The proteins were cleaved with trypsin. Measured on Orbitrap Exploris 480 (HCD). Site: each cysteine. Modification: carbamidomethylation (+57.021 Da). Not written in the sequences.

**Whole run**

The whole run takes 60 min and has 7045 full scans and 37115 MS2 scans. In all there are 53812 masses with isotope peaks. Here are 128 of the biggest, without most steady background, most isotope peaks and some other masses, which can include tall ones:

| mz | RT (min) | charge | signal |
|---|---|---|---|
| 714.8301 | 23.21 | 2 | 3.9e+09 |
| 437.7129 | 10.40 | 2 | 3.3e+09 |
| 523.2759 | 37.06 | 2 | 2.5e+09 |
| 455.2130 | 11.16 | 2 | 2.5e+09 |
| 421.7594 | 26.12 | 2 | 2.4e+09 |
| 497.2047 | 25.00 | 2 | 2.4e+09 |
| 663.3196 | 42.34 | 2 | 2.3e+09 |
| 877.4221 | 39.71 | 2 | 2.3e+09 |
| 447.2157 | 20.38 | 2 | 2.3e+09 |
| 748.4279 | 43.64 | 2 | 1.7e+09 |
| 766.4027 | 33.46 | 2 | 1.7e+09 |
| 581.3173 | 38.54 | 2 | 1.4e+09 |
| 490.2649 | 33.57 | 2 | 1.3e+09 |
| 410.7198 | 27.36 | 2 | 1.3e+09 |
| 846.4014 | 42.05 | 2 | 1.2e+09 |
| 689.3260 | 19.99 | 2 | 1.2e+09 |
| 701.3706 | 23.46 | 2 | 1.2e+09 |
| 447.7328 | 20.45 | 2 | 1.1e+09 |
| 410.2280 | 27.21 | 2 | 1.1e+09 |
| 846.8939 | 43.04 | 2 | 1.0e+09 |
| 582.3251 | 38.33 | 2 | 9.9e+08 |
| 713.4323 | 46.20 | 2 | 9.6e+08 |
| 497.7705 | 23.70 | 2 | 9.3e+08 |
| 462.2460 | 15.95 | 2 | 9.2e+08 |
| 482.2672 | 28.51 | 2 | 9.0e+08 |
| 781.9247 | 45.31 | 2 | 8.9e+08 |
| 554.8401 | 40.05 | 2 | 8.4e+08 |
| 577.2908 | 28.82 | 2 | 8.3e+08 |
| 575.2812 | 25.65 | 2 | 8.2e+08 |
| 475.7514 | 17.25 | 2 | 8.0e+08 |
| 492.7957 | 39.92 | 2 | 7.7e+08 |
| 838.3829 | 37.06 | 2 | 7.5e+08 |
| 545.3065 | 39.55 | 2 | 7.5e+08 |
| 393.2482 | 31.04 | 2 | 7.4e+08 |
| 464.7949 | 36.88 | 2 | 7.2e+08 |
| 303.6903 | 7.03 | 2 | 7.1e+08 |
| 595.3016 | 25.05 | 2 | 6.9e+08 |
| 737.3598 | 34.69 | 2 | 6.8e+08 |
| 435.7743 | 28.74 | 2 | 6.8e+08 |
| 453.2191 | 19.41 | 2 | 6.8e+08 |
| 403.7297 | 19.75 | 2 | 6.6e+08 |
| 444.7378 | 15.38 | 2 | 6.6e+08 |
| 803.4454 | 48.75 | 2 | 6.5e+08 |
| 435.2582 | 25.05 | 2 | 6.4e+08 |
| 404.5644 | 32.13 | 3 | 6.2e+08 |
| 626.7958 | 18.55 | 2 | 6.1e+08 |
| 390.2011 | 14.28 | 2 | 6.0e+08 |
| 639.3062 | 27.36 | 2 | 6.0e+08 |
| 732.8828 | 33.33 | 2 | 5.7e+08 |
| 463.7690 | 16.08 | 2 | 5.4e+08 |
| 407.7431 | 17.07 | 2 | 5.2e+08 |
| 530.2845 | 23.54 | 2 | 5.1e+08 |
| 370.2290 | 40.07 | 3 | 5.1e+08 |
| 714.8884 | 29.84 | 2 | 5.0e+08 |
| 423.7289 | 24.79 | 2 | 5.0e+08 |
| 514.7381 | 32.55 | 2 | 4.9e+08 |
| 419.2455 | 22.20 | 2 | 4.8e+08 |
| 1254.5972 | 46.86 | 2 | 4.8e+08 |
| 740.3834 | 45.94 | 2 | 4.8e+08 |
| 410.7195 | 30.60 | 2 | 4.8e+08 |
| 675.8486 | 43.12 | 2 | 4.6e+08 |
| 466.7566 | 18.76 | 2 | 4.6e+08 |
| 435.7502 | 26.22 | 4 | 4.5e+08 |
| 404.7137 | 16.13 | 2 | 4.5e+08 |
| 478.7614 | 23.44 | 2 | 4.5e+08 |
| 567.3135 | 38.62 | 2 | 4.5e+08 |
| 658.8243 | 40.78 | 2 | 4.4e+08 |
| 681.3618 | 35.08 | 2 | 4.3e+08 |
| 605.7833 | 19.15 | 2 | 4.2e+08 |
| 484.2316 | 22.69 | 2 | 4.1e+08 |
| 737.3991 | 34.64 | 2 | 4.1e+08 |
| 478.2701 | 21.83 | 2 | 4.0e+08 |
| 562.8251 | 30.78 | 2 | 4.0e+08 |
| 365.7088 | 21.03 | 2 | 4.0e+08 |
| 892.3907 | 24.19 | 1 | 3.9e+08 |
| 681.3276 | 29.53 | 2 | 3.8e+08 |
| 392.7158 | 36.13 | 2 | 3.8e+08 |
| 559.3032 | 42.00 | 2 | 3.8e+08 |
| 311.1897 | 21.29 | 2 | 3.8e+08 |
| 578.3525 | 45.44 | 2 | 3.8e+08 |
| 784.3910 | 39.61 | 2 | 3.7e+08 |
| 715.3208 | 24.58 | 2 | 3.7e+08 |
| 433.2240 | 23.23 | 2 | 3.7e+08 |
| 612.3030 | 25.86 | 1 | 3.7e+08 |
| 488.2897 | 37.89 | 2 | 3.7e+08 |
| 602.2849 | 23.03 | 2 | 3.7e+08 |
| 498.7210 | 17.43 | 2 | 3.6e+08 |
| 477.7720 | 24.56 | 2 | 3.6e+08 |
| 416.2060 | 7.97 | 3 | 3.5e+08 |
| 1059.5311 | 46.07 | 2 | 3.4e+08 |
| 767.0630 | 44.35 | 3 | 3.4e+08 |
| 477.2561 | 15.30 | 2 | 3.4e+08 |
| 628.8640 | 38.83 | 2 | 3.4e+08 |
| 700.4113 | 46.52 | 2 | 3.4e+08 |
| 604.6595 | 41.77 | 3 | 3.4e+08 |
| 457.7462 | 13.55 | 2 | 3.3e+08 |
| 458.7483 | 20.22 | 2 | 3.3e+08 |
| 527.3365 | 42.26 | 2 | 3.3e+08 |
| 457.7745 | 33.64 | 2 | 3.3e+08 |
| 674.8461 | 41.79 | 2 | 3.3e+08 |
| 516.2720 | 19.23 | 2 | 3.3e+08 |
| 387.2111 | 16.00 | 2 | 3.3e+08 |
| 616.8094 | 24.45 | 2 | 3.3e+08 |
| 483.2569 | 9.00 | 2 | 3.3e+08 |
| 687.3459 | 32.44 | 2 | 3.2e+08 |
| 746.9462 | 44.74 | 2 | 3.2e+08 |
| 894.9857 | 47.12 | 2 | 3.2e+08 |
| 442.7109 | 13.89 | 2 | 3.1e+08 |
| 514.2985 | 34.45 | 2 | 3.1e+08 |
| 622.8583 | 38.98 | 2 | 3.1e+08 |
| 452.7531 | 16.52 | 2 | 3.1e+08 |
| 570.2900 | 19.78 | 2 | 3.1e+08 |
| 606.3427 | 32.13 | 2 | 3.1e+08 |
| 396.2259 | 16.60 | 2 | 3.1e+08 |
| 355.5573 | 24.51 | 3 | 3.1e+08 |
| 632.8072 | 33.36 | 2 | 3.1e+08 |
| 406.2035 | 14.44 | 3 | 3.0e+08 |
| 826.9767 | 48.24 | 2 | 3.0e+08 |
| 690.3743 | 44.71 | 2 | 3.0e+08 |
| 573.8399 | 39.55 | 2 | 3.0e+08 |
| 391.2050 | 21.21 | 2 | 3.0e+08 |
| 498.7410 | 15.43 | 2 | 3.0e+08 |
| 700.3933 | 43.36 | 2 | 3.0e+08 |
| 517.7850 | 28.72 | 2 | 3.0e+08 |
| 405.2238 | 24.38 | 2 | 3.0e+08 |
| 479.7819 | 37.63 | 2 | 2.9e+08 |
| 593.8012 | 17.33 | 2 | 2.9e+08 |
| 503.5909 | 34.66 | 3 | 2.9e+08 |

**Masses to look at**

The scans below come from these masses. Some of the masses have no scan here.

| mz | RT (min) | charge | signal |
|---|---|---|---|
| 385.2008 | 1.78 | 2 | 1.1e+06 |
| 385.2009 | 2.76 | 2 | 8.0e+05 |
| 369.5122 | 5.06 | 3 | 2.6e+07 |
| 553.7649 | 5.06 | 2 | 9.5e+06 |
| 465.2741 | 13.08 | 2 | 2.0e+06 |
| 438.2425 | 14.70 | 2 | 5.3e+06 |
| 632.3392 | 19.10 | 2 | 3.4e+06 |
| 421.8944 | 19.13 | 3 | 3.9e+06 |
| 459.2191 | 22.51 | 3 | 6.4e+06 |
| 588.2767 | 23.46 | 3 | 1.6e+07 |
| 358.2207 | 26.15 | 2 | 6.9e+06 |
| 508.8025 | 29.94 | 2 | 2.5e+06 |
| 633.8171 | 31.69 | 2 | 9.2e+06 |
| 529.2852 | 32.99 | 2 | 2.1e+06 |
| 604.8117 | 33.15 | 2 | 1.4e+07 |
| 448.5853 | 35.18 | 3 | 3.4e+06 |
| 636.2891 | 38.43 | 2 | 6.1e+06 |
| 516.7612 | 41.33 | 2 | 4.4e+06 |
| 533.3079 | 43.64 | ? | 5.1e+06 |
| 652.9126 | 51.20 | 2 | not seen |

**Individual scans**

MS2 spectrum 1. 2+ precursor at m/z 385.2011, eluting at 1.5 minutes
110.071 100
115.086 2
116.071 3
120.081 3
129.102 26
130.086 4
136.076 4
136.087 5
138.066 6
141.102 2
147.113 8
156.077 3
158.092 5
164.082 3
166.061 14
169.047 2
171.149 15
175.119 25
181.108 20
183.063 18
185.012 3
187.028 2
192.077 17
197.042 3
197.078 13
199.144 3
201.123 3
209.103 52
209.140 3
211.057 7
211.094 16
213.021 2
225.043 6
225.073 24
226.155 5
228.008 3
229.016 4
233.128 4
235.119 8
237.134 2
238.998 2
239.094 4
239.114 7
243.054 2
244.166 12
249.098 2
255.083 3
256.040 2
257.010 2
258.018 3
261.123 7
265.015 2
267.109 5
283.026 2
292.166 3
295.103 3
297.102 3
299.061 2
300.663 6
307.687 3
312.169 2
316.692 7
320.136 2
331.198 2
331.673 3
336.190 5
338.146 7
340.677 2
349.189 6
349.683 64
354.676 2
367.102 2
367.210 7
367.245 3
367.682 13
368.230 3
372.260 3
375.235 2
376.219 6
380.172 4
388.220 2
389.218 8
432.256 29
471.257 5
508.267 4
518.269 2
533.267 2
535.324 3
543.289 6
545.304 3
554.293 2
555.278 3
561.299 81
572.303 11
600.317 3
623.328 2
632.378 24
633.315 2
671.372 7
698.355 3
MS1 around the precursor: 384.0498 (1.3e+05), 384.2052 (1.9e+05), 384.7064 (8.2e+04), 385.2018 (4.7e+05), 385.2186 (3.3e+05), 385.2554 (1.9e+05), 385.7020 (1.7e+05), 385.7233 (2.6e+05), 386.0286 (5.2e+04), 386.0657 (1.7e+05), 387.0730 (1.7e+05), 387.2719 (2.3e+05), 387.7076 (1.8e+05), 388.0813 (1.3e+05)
Interpreted peaks: 175.119 y(1)+, 375.235 y(3)+, 432.256 y(4)+, 561.299 y(5)+, 698.355 y(6)+, 349.683 y(6)++, 209.103 b(2)+, 338.146 b(3)+, 158.092 y(1)-NH3+, 543.289 y(5)-H2O+, 340.677 y(6)-H2O++, 320.136 b(3)-H2O+, 181.108 a(2)+, 201.123 int(SL), 239.114 int(HE-CO), 249.098 int(HE-H2O), 267.109 int(HE), 110.071 imm(H)
Leading candidate: AHEGSLR [good]

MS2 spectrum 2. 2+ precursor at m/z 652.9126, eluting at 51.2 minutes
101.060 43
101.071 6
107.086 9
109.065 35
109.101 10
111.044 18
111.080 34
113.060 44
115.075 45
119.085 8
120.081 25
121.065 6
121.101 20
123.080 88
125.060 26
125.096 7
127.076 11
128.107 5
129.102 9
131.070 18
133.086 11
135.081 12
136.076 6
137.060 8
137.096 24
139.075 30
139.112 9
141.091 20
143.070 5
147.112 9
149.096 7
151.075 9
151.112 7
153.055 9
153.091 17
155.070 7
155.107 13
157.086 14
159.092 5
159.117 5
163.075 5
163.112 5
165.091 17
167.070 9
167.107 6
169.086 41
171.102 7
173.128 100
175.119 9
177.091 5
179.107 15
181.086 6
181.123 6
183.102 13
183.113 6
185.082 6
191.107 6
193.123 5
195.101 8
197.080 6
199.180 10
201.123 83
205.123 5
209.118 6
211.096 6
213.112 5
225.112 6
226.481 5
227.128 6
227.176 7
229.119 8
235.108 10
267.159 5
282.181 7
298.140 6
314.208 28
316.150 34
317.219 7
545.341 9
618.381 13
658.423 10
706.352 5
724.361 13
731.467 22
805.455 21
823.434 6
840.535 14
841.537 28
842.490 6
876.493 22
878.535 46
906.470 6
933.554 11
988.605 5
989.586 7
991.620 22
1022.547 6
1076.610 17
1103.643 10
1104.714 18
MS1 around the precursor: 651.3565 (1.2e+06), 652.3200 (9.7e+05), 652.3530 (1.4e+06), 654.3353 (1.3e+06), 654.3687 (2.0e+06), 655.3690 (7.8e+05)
Interpreted peaks: 147.112 y(1)+, 317.219 y(3)+, 618.381 y(6)+, 731.467 y(7)+, 878.535 y(8)+, 991.620 y(9)+, 1104.714 y(10)+, 201.123 b(2)+, 314.208 b(3)+, 988.605 b(9)+, 129.102 y(1)-H2O+, 183.113 b(2)-H2O+, 173.128 a(2)+, 120.081 imm(F)
Leading candidate: TVLLFLTSLAVK [firm]

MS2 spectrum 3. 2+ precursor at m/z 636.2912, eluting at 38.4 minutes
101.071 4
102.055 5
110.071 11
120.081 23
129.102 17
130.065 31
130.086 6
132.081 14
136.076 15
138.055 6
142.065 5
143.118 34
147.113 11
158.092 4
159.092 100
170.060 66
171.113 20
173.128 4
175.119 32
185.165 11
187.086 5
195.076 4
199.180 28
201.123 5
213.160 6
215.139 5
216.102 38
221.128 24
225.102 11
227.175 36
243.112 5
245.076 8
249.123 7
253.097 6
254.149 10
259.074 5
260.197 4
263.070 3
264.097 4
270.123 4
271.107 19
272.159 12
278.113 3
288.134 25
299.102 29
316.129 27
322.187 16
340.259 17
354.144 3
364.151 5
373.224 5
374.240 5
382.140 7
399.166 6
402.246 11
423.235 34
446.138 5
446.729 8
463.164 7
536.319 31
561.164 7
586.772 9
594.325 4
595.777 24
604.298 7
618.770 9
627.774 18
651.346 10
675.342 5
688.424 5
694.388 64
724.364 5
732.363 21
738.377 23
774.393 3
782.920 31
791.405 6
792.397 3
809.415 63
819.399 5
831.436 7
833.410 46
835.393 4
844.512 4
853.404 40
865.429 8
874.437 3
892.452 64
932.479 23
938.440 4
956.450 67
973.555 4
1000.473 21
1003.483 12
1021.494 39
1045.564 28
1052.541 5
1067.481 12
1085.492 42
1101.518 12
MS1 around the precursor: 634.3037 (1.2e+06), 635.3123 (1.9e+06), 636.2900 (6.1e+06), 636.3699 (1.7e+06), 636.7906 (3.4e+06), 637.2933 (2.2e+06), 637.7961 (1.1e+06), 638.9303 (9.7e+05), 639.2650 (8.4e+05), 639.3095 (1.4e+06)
Interpreted peaks: 175.119 y(1)+, 322.187 y(2)+, 423.235 y(3)+, 536.319 y(4)+, 694.388 y(6)+, 809.415 y(7)+, 956.450 y(8)+, 1085.492 y(9)+, 316.129 b(2)+, 463.164 b(3)+, 158.092 y(1)-NH3+, 791.405 y(7)-H2O+, 892.452 y(8)-CH4SO+, 938.440 y(8)-H2O+, 1021.494 y(9)-CH4SO+, 1067.481 y(9)-H2O+, 399.166 b(3)-CH4SO+, 288.134 a(2)+, 627.774 precursor-NH3++, 254.149 int(GTL-H2O), 272.159 int(GTL), 102.055 imm(E), 120.081 imm(F), 159.092 imm(W)
Leading candidate: WEM[+15.9949]DGTLTFR [firm]

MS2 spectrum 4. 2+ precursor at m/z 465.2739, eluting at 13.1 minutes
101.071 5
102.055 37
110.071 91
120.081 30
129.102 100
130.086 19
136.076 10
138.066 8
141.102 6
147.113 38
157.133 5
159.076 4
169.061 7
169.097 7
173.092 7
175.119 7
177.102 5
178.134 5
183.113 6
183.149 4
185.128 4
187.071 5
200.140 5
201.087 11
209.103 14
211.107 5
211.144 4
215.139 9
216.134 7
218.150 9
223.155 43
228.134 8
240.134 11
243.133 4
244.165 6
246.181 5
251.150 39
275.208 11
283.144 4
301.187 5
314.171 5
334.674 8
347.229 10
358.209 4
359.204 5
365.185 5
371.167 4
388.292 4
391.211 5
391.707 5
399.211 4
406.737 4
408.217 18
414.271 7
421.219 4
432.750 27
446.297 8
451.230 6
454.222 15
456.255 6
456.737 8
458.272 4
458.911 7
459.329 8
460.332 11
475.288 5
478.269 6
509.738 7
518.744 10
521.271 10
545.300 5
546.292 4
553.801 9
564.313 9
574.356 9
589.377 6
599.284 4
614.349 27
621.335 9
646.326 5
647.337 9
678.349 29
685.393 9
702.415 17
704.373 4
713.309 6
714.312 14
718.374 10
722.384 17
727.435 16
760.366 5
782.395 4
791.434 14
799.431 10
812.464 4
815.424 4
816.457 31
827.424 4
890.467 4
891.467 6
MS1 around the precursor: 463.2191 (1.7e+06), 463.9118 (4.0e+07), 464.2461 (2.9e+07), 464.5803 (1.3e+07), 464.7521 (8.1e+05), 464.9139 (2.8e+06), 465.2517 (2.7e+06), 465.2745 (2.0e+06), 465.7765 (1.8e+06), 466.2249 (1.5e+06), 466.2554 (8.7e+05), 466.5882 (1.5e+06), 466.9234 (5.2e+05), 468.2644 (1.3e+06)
Interpreted peaks: 147.113 y(1)+, 246.181 y(2)+, 347.229 y(3)+, 446.297 y(4)+, 574.356 y(5)+, 702.415 y(6)+, 816.457 y(7)+, 228.134 b(2)+, 129.102 y(1)-H2O+, 130.086 y(1)-NH3+, 215.139 y(4)-NH3++, 685.393 y(6)-NH3+, 799.431 y(7)-NH3+, 211.107 b(2)-NH3+, 200.140 a(2)+, 101.071 imm(Q)
Leading candidate: INQQVTVK [firm]
Probable second peptide in the scan: LPATDGQVK, 2+, precursor 464.76. Ions: 211.144 b(2)+, 546.292 y(5)+, 647.337 y(6)+, 718.374 y(7)+, 815.424 y(8)+

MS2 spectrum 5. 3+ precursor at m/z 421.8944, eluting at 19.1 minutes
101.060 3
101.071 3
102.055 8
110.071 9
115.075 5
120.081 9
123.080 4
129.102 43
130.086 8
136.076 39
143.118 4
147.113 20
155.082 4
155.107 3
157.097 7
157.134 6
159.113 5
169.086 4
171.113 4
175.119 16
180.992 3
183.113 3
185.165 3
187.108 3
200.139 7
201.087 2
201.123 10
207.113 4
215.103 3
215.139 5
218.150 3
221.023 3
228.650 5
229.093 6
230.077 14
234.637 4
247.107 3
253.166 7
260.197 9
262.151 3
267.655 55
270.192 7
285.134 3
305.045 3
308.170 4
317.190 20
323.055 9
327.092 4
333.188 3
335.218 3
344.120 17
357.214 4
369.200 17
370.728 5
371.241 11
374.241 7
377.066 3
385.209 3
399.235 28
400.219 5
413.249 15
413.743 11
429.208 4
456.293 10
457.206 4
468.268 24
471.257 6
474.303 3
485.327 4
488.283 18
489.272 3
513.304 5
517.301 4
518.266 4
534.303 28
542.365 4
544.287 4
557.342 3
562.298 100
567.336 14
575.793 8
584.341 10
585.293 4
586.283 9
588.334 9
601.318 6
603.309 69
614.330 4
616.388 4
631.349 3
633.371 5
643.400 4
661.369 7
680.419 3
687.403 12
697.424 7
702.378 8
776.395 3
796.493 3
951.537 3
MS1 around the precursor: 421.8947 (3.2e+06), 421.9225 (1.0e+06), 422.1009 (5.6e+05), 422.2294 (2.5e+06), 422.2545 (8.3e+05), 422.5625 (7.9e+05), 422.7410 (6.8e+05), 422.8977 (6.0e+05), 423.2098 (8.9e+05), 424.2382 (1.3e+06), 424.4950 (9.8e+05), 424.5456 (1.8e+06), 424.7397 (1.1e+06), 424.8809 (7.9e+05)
Interpreted peaks: 147.113 y(1)+, 260.197 y(2)+, 374.241 y(3)+, 488.283 y(4)+, 603.309 y(5)+, 702.378 y(6)+, 575.793 y(9)++, 270.192 b(2)+, 399.235 b(3)+, 562.298 b(4)+, 661.369 b(5)+, 776.395 b(6)+, 129.102 y(1)-H2O+, 130.086 y(1)-NH3+, 357.214 y(3)-NH3+, 471.257 y(4)-NH3+, 586.283 y(5)-NH3+, 253.166 b(2)-NH3+, 544.287 b(4)-H2O+, 371.241 a(3)+, 534.303 a(4)+, 633.371 a(5)+, 344.120 int(DNN), 457.206 int(DNNI), 102.055 imm(E), 136.076 imm(Y)
Leading candidate: IREYVDNNIK [firm]

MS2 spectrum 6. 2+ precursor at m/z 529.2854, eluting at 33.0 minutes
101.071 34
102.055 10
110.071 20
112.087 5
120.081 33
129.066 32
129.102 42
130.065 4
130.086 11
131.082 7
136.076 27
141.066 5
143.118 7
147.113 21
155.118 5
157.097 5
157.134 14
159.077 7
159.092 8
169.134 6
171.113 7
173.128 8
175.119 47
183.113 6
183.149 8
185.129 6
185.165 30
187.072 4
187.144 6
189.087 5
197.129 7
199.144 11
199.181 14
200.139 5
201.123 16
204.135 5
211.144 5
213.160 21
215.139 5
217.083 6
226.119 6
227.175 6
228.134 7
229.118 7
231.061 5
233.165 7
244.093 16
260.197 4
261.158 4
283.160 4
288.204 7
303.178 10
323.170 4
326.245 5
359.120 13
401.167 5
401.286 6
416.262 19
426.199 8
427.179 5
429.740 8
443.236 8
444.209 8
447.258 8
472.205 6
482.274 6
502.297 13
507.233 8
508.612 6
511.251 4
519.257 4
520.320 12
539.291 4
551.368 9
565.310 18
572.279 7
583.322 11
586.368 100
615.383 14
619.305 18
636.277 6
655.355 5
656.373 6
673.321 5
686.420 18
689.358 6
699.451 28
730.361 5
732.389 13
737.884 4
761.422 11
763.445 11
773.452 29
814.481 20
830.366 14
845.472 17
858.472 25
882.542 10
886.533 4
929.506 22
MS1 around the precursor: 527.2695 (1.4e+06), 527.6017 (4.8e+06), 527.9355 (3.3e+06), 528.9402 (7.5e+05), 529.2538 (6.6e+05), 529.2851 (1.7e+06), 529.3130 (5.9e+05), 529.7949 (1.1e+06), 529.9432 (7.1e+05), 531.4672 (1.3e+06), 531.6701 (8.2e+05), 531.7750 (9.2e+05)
Interpreted peaks: 175.119 y(1)+, 303.178 y(2)+, 416.262 y(3)+, 586.368 y(5)+, 699.451 y(6)+, 814.481 y(7)+, 929.506 y(8)+, 129.066 b(2)+, 244.093 b(3)+, 359.120 b(4)+, 472.205 b(5)+, 101.071 a(2)+, 444.209 a(5)+, 401.167 int(DDLG), 112.087 imm(R-NH3)
Leading candidate: GADDLGLIQR [firm]

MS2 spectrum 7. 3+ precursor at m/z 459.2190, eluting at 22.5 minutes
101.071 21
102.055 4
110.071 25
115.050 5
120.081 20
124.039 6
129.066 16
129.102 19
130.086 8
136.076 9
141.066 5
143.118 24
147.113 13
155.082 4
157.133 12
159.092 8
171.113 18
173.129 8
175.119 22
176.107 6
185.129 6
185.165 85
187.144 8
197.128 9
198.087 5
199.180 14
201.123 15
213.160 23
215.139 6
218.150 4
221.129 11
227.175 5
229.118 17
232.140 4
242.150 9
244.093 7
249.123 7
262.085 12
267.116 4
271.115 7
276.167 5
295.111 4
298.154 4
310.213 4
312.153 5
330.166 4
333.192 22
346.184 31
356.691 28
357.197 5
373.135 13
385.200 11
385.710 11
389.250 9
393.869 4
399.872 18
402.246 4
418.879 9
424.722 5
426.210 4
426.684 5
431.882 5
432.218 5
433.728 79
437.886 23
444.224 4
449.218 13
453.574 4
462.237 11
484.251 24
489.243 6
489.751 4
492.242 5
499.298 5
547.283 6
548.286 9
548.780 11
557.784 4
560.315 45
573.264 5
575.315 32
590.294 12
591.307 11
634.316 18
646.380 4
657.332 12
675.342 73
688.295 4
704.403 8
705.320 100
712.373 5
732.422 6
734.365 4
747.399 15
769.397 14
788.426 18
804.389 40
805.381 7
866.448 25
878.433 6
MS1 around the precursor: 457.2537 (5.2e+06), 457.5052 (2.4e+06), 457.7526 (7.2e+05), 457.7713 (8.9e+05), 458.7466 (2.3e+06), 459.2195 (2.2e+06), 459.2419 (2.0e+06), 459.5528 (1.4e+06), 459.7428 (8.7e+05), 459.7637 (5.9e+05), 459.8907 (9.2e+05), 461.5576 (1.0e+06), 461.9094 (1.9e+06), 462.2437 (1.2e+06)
Interpreted peaks: 175.119 y(1)+, 276.167 y(2)+, 389.250 y(3)+, 575.315 y(5)+, 712.373 y(6)+, 356.691 y(6)++, 769.397 y(7)+, 385.200 y(7)++, 866.448 y(8)+, 433.728 y(8)++, 484.251 y(9)++, 557.784 y(10)++, 115.050 b(2)+, 262.085 b(3)+, 424.722 y(8)-H2O++, 548.780 y(10)-H2O++, 198.087 b(3)-CH4SO+, 437.886 precursor-CH4SO+++, 110.071 imm(H), 120.081 imm(F)
Leading candidate: GGM[+15.9949]FTPGHDALTR [firm]

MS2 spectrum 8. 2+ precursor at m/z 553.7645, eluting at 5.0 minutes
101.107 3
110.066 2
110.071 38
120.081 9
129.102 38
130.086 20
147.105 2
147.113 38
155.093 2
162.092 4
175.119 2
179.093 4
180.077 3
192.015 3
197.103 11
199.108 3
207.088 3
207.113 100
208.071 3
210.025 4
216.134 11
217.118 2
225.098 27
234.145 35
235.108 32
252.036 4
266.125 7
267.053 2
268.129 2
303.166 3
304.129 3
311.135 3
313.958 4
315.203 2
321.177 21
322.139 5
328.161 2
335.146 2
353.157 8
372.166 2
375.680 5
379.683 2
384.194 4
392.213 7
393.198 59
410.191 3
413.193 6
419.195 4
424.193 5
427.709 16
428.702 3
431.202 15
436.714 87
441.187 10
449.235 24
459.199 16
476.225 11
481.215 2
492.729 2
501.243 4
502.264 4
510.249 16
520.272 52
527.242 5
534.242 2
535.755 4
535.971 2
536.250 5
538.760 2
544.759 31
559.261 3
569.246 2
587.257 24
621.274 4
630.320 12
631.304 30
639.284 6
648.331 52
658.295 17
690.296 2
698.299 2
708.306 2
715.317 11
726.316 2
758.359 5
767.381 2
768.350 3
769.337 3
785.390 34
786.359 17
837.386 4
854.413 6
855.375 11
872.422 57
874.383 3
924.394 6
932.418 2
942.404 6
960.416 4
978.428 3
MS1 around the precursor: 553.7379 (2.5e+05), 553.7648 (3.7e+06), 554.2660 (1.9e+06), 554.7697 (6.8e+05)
Interpreted peaks: 147.113 y(1)+, 234.145 y(2)+, 321.177 y(3)+, 392.213 y(4)+, 449.235 y(5)+, 520.272 y(6)+, 648.331 y(7)+, 785.390 y(8)+, 393.198 y(8)++, 872.422 y(9)+, 436.714 y(9)++, 510.249 y(10)++, 235.108 b(2)+, 322.139 b(3)+, 459.199 b(4)+, 587.257 b(5)+, 658.295 b(6)+, 715.317 b(7)+, 786.359 b(8)+, 960.416 b(10)+, 129.102 y(1)-H2O+, 130.086 y(1)-NH3+, 216.134 y(2)-H2O+, 217.118 y(2)-NH3+, 303.166 y(3)-H2O+, 502.264 y(6)-H2O+, 630.320 y(7)-H2O+, 631.304 y(7)-NH3+, 767.381 y(8)-H2O+, 384.194 y(8)-H2O++, 854.413 y(9)-H2O+, 427.709 y(9)-H2O++, 501.243 y(10)-H2O++, 304.129 b(3)-H2O+, 441.187 b(4)-H2O+, 569.246 b(5)-H2O+, 855.375 b(9)-H2O+, 942.404 b(10)-H2O+, 207.113 a(2)+, 431.202 a(4)+, 559.261 a(5)+, 758.359 a(8)+, 932.418 a(10)+, 544.759 precursor-H2O++, 197.103 int(SH-CO), 207.088 int(SH-H2O), 225.098 int(SH), 266.125 int(HQ), 328.161 int(QAGA), 335.146 int(SHQ-H2O), 353.157 int(SHQ), 372.166 int(FSH), 424.193 int(SHQA), 101.107 imm(K), 110.071 imm(H), 120.081 imm(F)
Leading candidate: SFSHQAGASSK [firm]

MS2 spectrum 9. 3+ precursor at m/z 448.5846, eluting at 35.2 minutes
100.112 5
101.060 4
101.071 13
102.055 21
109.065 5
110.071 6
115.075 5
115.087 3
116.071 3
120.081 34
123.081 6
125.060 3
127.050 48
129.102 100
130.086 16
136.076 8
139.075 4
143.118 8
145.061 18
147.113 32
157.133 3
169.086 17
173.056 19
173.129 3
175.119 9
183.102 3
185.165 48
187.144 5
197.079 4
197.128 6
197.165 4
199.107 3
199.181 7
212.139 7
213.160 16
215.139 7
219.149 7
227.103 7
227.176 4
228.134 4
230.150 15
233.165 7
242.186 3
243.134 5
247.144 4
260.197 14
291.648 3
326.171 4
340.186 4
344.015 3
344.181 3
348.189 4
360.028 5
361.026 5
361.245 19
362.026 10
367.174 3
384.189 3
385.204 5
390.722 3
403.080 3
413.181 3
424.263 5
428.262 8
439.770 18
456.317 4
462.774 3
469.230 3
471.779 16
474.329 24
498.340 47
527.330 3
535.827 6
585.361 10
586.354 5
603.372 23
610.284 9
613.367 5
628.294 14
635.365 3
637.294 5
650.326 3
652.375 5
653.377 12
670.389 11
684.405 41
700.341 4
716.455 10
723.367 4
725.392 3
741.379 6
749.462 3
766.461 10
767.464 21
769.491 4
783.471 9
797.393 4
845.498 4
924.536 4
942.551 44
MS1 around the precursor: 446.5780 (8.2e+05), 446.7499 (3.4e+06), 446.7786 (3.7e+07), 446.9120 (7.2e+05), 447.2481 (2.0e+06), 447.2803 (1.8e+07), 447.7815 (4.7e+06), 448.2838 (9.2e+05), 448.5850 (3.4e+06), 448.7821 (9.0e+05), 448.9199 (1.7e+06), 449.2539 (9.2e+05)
Interpreted peaks: 147.113 y(1)+, 260.197 y(2)+, 361.245 y(3)+, 474.329 y(4)+, 603.372 y(5)+, 716.455 y(6)+, 845.498 y(7)+, 942.551 y(8)+, 471.779 y(8)++, 535.827 y(9)++, 586.354 y(10)++, 173.056 b(2)+, 628.294 b(6)+, 741.379 b(7)+, 129.102 y(1)-H2O+, 130.086 y(1)-NH3+, 242.186 y(2)-H2O+, 456.317 y(4)-H2O+, 585.361 y(5)-H2O+, 924.536 y(8)-H2O+, 462.774 y(8)-H2O++, 384.189 b(4)-H2O+, 610.284 b(6)-H2O+, 723.367 b(7)-H2O+, 145.061 a(2)+, 326.171 int(ELT-H2O), 340.186 int(PEL), 344.181 int(ELT), 469.230 int(PELE), 102.055 imm(E)
Leading candidate: GDTKPELELTLK [firm]

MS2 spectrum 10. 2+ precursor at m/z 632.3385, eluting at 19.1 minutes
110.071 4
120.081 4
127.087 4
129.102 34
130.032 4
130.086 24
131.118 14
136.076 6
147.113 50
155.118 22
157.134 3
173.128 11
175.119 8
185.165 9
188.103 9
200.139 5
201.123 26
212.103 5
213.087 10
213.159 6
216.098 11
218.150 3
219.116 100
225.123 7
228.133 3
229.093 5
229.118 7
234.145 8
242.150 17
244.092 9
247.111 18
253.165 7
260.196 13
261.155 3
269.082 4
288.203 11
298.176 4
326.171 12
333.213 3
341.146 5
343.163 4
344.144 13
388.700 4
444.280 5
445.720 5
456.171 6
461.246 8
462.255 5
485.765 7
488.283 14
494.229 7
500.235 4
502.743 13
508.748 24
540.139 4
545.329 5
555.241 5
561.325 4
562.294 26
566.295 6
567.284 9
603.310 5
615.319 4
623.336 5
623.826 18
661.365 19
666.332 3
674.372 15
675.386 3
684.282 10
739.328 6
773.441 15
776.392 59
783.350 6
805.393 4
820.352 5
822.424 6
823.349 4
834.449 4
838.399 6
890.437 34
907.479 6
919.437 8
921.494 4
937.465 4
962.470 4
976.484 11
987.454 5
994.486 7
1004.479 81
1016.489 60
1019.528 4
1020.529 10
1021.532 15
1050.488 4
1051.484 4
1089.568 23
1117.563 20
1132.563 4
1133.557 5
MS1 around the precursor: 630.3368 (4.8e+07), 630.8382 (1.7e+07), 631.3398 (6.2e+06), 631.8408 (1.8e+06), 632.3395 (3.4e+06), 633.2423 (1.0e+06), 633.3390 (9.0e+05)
The same neutral mass as scan 5, at another charge and at about the same time. The peaks in common include scan 5's b(4)+, b(5)+, b(6)+, y(1)+, y(2)+, y(4)+ and y(5)+.
Interpreted peaks: 147.113 y(1)+, 260.196 y(2)+, 488.283 y(4)+, 603.310 y(5)+, 994.486 y(8)+, 562.294 b(4)+, 661.365 b(5)+, 776.392 b(6)+, 388.700 b(6)++, 890.437 b(7)+, 445.720 b(7)++, 1004.479 b(8)+, 502.743 b(8)++, 1117.563 b(9)+, 129.102 y(1)-H2O+, 130.086 y(1)-NH3+, 1133.557 y(9)-NH3+, 567.284 y(9)-NH3++, 253.165 b(2)-NH3+, 987.454 b(8)-NH3+, 494.229 b(8)-NH3++, 976.484 a(8)+, 1089.568 a(9)+, 623.336 precursor-H2O++, 623.826 precursor-NH3++, 136.076 imm(Y)
Leading candidate: IREYVDNNIK [firm]
Probable second peptide in the scan: M[+15.9949]VPNEDVEVSK, 2+, precursor 631.80. Ions: 234.145 y(2)+, 247.111 b(2)+, 333.213 y(3)+, 462.255 y(4)+, 561.325 y(5)+, 805.393 y(7)+, 919.437 y(8)+, 1016.489 y(9)+

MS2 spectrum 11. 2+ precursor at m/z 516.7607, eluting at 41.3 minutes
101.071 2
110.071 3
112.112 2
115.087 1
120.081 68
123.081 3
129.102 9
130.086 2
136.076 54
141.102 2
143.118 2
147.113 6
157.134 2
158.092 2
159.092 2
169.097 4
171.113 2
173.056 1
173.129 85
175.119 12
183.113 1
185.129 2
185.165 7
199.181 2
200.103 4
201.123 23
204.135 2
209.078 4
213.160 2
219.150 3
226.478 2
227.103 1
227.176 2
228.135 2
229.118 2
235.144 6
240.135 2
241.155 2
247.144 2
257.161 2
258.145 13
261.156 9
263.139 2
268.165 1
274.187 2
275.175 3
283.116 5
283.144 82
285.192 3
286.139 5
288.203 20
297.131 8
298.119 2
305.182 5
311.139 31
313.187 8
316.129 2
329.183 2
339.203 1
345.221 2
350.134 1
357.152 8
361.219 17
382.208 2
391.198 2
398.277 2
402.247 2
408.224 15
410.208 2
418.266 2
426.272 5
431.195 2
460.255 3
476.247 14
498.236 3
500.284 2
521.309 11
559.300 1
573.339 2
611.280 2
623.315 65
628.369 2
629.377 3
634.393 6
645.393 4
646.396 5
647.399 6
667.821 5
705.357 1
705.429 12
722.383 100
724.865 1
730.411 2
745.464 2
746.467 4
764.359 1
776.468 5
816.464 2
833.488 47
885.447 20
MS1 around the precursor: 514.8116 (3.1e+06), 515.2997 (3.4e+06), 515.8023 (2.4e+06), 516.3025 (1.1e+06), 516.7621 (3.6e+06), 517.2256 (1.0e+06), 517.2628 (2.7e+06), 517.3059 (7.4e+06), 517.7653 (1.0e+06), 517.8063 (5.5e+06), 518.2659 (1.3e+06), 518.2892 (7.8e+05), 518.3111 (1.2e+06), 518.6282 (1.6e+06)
Interpreted peaks: 175.119 y(1)+, 274.187 y(2)+, 361.219 y(3)+, 476.247 y(4)+, 623.315 y(5)+, 722.383 y(6)+, 885.447 y(7)+, 311.139 b(2)+, 410.208 b(3)+, 158.092 y(1)-NH3+, 257.161 y(2)-NH3+, 705.357 y(6)-NH3+, 283.144 a(2)+, 382.208 a(3)+, 219.150 int(VF-CO), 235.144 int(YV-CO), 247.144 int(VF), 263.139 int(YV), 350.134 int(FDS), 120.081 imm(F), 136.076 imm(Y)
Leading candidate: FYVFDSVR [firm]

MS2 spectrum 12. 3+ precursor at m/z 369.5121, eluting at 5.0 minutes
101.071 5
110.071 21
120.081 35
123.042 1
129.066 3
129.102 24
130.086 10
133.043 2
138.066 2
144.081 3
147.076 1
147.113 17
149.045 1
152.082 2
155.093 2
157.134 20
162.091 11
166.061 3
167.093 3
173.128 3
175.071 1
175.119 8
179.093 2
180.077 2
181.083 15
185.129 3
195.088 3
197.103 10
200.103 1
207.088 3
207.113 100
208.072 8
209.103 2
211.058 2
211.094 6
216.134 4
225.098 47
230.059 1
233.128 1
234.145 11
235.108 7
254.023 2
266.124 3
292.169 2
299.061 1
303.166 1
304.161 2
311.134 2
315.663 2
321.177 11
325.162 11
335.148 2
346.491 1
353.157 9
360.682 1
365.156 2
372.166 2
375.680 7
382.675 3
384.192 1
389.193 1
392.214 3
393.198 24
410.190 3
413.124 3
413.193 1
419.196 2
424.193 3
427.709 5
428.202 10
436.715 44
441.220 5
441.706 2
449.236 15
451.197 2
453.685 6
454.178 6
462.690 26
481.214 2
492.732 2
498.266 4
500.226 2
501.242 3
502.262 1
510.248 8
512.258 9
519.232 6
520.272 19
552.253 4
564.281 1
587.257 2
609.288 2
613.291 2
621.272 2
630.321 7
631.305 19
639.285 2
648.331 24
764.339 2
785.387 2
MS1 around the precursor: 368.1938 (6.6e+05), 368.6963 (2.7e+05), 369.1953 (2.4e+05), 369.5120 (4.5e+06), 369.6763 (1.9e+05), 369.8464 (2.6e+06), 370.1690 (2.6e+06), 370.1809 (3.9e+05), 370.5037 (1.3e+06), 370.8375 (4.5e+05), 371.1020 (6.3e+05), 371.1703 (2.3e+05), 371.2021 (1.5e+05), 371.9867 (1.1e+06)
Same neutral mass as scan 8, in a different charge state and at about the same time. Recurring here: scan 8's y(4)+, y(5)+, y(6)+, y(7)+, y(8)+, y(8)++, y(9)++ and y(10)++.
Interpreted peaks: 147.113 y(1)+, 234.145 y(2)+, 321.177 y(3)+, 392.214 y(4)+, 449.236 y(5)+, 520.272 y(6)+, 648.331 y(7)+, 785.387 y(8)+, 393.198 y(8)++, 436.715 y(9)++, 510.248 y(10)++, 235.108 b(2)+, 587.257 b(5)+, 129.102 y(1)-H2O+, 130.086 y(1)-NH3+, 216.134 y(2)-H2O+, 303.166 y(3)-H2O+, 502.262 y(6)-H2O+, 630.321 y(7)-H2O+, 631.305 y(7)-NH3+, 315.663 y(7)-H2O++, 384.192 y(8)-H2O++, 427.709 y(9)-H2O++, 428.202 y(9)-NH3++, 501.242 y(10)-H2O++, 207.113 a(2)+, 129.066 int(AG), 147.076 int(SS-CO), 175.071 int(SS), 197.103 int(SH-CO), 200.103 int(QA), 207.088 int(SH-H2O), 225.098 int(SH), 266.124 int(HQ), 335.148 int(SHQ-H2O), 353.157 int(SHQ), 372.166 int(FSH), 424.193 int(SHQA), 500.226 int(FSHQ), 101.071 imm(Q), 110.071 imm(H), 120.081 imm(F)
Leading candidate: SFSHQAGASSK [firm]

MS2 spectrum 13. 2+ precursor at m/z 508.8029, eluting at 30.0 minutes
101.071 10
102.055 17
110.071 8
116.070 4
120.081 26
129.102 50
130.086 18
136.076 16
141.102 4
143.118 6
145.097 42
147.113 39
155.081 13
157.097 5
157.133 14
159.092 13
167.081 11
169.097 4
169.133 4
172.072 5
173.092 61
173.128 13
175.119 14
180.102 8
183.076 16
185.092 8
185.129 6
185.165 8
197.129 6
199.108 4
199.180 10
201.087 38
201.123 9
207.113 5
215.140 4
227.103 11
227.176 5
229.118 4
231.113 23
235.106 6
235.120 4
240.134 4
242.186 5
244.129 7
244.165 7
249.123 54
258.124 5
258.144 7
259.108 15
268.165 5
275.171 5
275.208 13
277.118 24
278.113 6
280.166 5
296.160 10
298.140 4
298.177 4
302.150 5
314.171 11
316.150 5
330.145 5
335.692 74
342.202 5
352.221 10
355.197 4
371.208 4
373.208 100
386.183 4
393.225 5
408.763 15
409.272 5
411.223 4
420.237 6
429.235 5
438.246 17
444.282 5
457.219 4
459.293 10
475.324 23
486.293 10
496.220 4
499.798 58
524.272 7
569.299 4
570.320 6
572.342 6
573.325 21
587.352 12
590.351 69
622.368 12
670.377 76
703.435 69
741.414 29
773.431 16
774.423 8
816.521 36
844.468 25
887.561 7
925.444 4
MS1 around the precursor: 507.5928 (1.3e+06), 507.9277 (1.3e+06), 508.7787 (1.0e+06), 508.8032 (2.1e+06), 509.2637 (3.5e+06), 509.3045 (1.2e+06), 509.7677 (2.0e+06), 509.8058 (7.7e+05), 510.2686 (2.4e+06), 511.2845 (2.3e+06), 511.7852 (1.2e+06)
Interpreted peaks: 147.113 y(1)+, 275.208 y(2)+, 475.324 y(4)+, 590.351 y(5)+, 703.435 y(6)+, 352.221 y(6)++, 816.521 y(7)+, 408.763 y(7)++, 887.561 y(8)+, 444.282 y(8)++, 201.087 b(2)+, 314.171 b(3)+, 129.102 y(1)-H2O+, 130.086 y(1)-NH3+, 572.342 y(5)-H2O+, 573.325 y(5)-NH3+, 183.076 b(2)-H2O+, 296.160 b(3)-H2O+, 524.272 b(5)-H2O+, 102.055 a(1)+, 173.092 a(2)+, 499.798 precursor-H2O++, 298.140 int(LDS-H2O), 316.150 int(LDS), 342.202 int(LLD), 429.235 int(LLDS)
Leading candidate: EALLDSLKK [firm]

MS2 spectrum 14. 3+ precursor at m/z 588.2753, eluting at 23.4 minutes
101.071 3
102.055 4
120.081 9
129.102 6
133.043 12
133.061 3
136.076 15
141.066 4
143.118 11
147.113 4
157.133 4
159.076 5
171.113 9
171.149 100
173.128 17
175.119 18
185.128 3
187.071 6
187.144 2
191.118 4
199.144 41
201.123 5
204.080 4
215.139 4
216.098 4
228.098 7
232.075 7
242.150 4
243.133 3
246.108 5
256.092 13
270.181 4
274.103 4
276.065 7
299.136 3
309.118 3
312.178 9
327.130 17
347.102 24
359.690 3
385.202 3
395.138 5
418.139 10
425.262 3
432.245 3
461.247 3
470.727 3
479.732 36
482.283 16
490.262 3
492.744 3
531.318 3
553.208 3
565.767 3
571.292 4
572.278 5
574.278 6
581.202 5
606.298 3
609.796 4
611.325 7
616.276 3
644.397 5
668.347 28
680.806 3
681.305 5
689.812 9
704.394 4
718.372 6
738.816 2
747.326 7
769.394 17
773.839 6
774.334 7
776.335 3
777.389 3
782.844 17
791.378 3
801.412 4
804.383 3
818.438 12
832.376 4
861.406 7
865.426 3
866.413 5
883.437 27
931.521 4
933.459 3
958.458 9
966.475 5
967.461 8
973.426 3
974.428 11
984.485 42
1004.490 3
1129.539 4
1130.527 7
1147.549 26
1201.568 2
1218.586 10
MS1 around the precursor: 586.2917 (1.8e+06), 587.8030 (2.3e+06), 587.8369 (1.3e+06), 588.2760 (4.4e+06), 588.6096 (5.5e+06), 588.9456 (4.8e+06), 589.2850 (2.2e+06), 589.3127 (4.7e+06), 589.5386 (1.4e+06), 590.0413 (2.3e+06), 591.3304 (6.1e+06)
Interpreted peaks: 175.119 y(1)+, 312.178 y(2)+, 425.262 y(3)+, 482.283 y(4)+, 611.325 y(5)+, 668.347 y(6)+, 769.394 y(7)+, 883.437 y(8)+, 984.485 y(9)+, 492.744 y(9)++, 1147.549 y(10)+, 574.278 y(10)++, 1218.586 y(11)+, 609.796 y(11)++, 689.812 y(12)++, 747.326 y(13)++, 782.844 y(14)++, 832.376 y(15)++, 199.144 b(2)+, 270.181 b(3)+, 616.276 b(6)+, 865.426 y(8)-H2O+, 866.413 y(8)-NH3+, 966.475 y(9)-H2O+, 967.461 y(9)-NH3+, 1129.539 y(10)-H2O+, 1130.527 y(10)-NH3+, 565.767 y(10)-NH3++, 1201.568 y(11)-NH3+, 680.806 y(12)-H2O++, 681.305 y(12)-NH3++, 738.816 y(13)-NH3++, 773.839 y(14)-H2O++, 774.334 y(14)-NH3++, 171.149 a(2)+, 141.066 int(TG-H2O), 143.118 int(VA-CO), 159.076 int(TG), 171.113 int(VA), 187.071 int(AD), 204.080 int(CA-CO), 216.098 int(TN), 232.075 int(CA), 276.065 int(DC), 347.102 int(ADC), 395.138 int(CAY), 418.139 int(ADCA), 102.055 imm(E), 133.043 imm(C(cam)), 136.076 imm(Y)
Leading candidate: VVADCAYTNTGEGLHR [firm]
Probable second peptide in the scan: SSALNTLTNQK, 2+, precursor 588.81. Ions: 147.113 y(1)+, 246.108 b(3)+, 490.262 y(4)+, 704.394 y(6)+, 818.438 y(7)+, 931.521 y(8)+

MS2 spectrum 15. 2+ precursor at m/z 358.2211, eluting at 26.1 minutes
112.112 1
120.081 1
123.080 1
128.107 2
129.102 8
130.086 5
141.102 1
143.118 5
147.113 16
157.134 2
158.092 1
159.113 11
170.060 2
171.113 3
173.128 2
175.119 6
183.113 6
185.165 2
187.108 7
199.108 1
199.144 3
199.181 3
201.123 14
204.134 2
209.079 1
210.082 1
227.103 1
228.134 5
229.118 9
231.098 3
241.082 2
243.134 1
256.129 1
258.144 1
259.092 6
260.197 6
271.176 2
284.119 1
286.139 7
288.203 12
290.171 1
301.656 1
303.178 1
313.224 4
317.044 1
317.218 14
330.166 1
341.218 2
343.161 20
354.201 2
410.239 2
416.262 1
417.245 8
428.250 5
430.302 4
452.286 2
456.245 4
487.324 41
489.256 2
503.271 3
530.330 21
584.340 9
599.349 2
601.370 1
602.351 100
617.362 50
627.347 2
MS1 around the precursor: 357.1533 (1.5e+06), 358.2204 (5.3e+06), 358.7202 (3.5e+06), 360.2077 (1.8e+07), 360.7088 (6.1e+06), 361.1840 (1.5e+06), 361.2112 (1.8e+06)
Interpreted peaks: 147.113 y(1)+, 260.197 y(2)+, 317.218 y(3)+, 430.302 y(4)+, 487.324 y(5)+, 602.351 y(6)+, 229.118 b(2)+, 286.139 b(3)+, 456.245 b(5)+, 129.102 y(1)-H2O+, 130.086 y(1)-NH3+, 584.340 y(6)-H2O+, 201.123 a(2)+, 258.144 a(3)+, 428.250 a(5)+, 143.118 int(GL-CO), 171.113 int(GL), 228.134 int(GLG), 341.218 int(GLGI), 343.161 int(DGLG)
Leading candidate: IDGLGIK [firm]

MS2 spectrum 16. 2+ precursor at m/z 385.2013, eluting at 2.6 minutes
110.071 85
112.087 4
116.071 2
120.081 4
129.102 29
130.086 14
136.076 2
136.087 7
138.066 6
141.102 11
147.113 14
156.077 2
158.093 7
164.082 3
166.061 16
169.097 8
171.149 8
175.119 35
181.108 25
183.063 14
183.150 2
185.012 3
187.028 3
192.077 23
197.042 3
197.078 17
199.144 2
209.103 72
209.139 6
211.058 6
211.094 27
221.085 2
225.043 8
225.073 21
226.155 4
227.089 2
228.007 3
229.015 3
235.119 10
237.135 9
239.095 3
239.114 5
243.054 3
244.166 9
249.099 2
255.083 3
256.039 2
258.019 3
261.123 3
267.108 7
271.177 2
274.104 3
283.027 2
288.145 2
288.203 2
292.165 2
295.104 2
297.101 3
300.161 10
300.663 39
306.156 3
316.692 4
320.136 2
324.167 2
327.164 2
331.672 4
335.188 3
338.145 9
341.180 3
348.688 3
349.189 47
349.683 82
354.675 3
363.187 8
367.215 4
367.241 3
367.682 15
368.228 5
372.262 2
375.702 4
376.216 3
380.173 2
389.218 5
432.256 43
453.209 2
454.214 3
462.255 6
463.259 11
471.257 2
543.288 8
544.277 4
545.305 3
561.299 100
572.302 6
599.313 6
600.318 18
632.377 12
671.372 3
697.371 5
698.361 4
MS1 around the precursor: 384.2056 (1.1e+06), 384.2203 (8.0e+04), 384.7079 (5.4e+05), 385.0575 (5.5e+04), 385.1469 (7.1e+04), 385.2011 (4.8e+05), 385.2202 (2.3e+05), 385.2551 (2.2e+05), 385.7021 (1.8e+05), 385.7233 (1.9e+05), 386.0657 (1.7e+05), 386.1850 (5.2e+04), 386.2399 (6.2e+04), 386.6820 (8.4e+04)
The same precursor as scan 1. Shared peaks include scan 1's b(2)+, b(3)+, y(1)+, y(4)+, y(5)+, y(6)+ and y(6)++.
Interpreted peaks: 175.119 y(1)+, 288.203 y(2)+, 432.256 y(4)+, 561.299 y(5)+, 698.361 y(6)+, 349.683 y(6)++, 209.103 b(2)+, 338.145 b(3)+, 158.093 y(1)-NH3+, 271.177 y(2)-NH3+, 543.288 y(5)-H2O+, 544.277 y(5)-NH3+, 320.136 b(3)-H2O+, 181.108 a(2)+, 239.114 int(HE-CO), 249.099 int(HE-H2O), 267.108 int(HE), 274.104 int(EGS), 110.071 imm(H), 112.087 imm(R-NH3)
Leading candidate: AHEGSLR [good]
Probable second peptide in the scan: APHVSEK, 2+, precursor 384.21. Ions: 147.113 y(1)+, 169.097 b(2)+, 306.156 b(3)+, 363.187 y(3)+, 462.255 y(4)+, 599.313 y(5)+

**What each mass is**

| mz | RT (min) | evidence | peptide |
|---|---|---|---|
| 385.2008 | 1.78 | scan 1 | AHEGSLR |
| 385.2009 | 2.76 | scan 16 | AHEGSLR |
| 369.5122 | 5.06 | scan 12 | SFSHQAGASSK |
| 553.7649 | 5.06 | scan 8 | SFSHQAGASSK |
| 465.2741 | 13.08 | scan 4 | INQQVTVK |
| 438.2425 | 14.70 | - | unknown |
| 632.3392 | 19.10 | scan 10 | IREYVDNNIK |
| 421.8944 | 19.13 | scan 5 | IREYVDNNIK |
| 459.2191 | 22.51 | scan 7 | GGM[+15.9949]FTPGHDALTR |
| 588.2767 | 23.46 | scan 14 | VVADCAYTNTGEGLHR |
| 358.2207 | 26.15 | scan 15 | IDGLGIK |
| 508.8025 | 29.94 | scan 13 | EALLDSLKK |
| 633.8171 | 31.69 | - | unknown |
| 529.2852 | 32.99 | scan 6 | GADDLGLIQR |
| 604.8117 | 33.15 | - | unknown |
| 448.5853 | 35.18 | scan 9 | GDTKPELELTLK |
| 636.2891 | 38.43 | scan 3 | WEM[+15.9949]DGTLTFR |
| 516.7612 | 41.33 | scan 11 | FYVFDSVR |
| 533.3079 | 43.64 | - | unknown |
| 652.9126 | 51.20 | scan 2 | TVLLFLTSLAVK |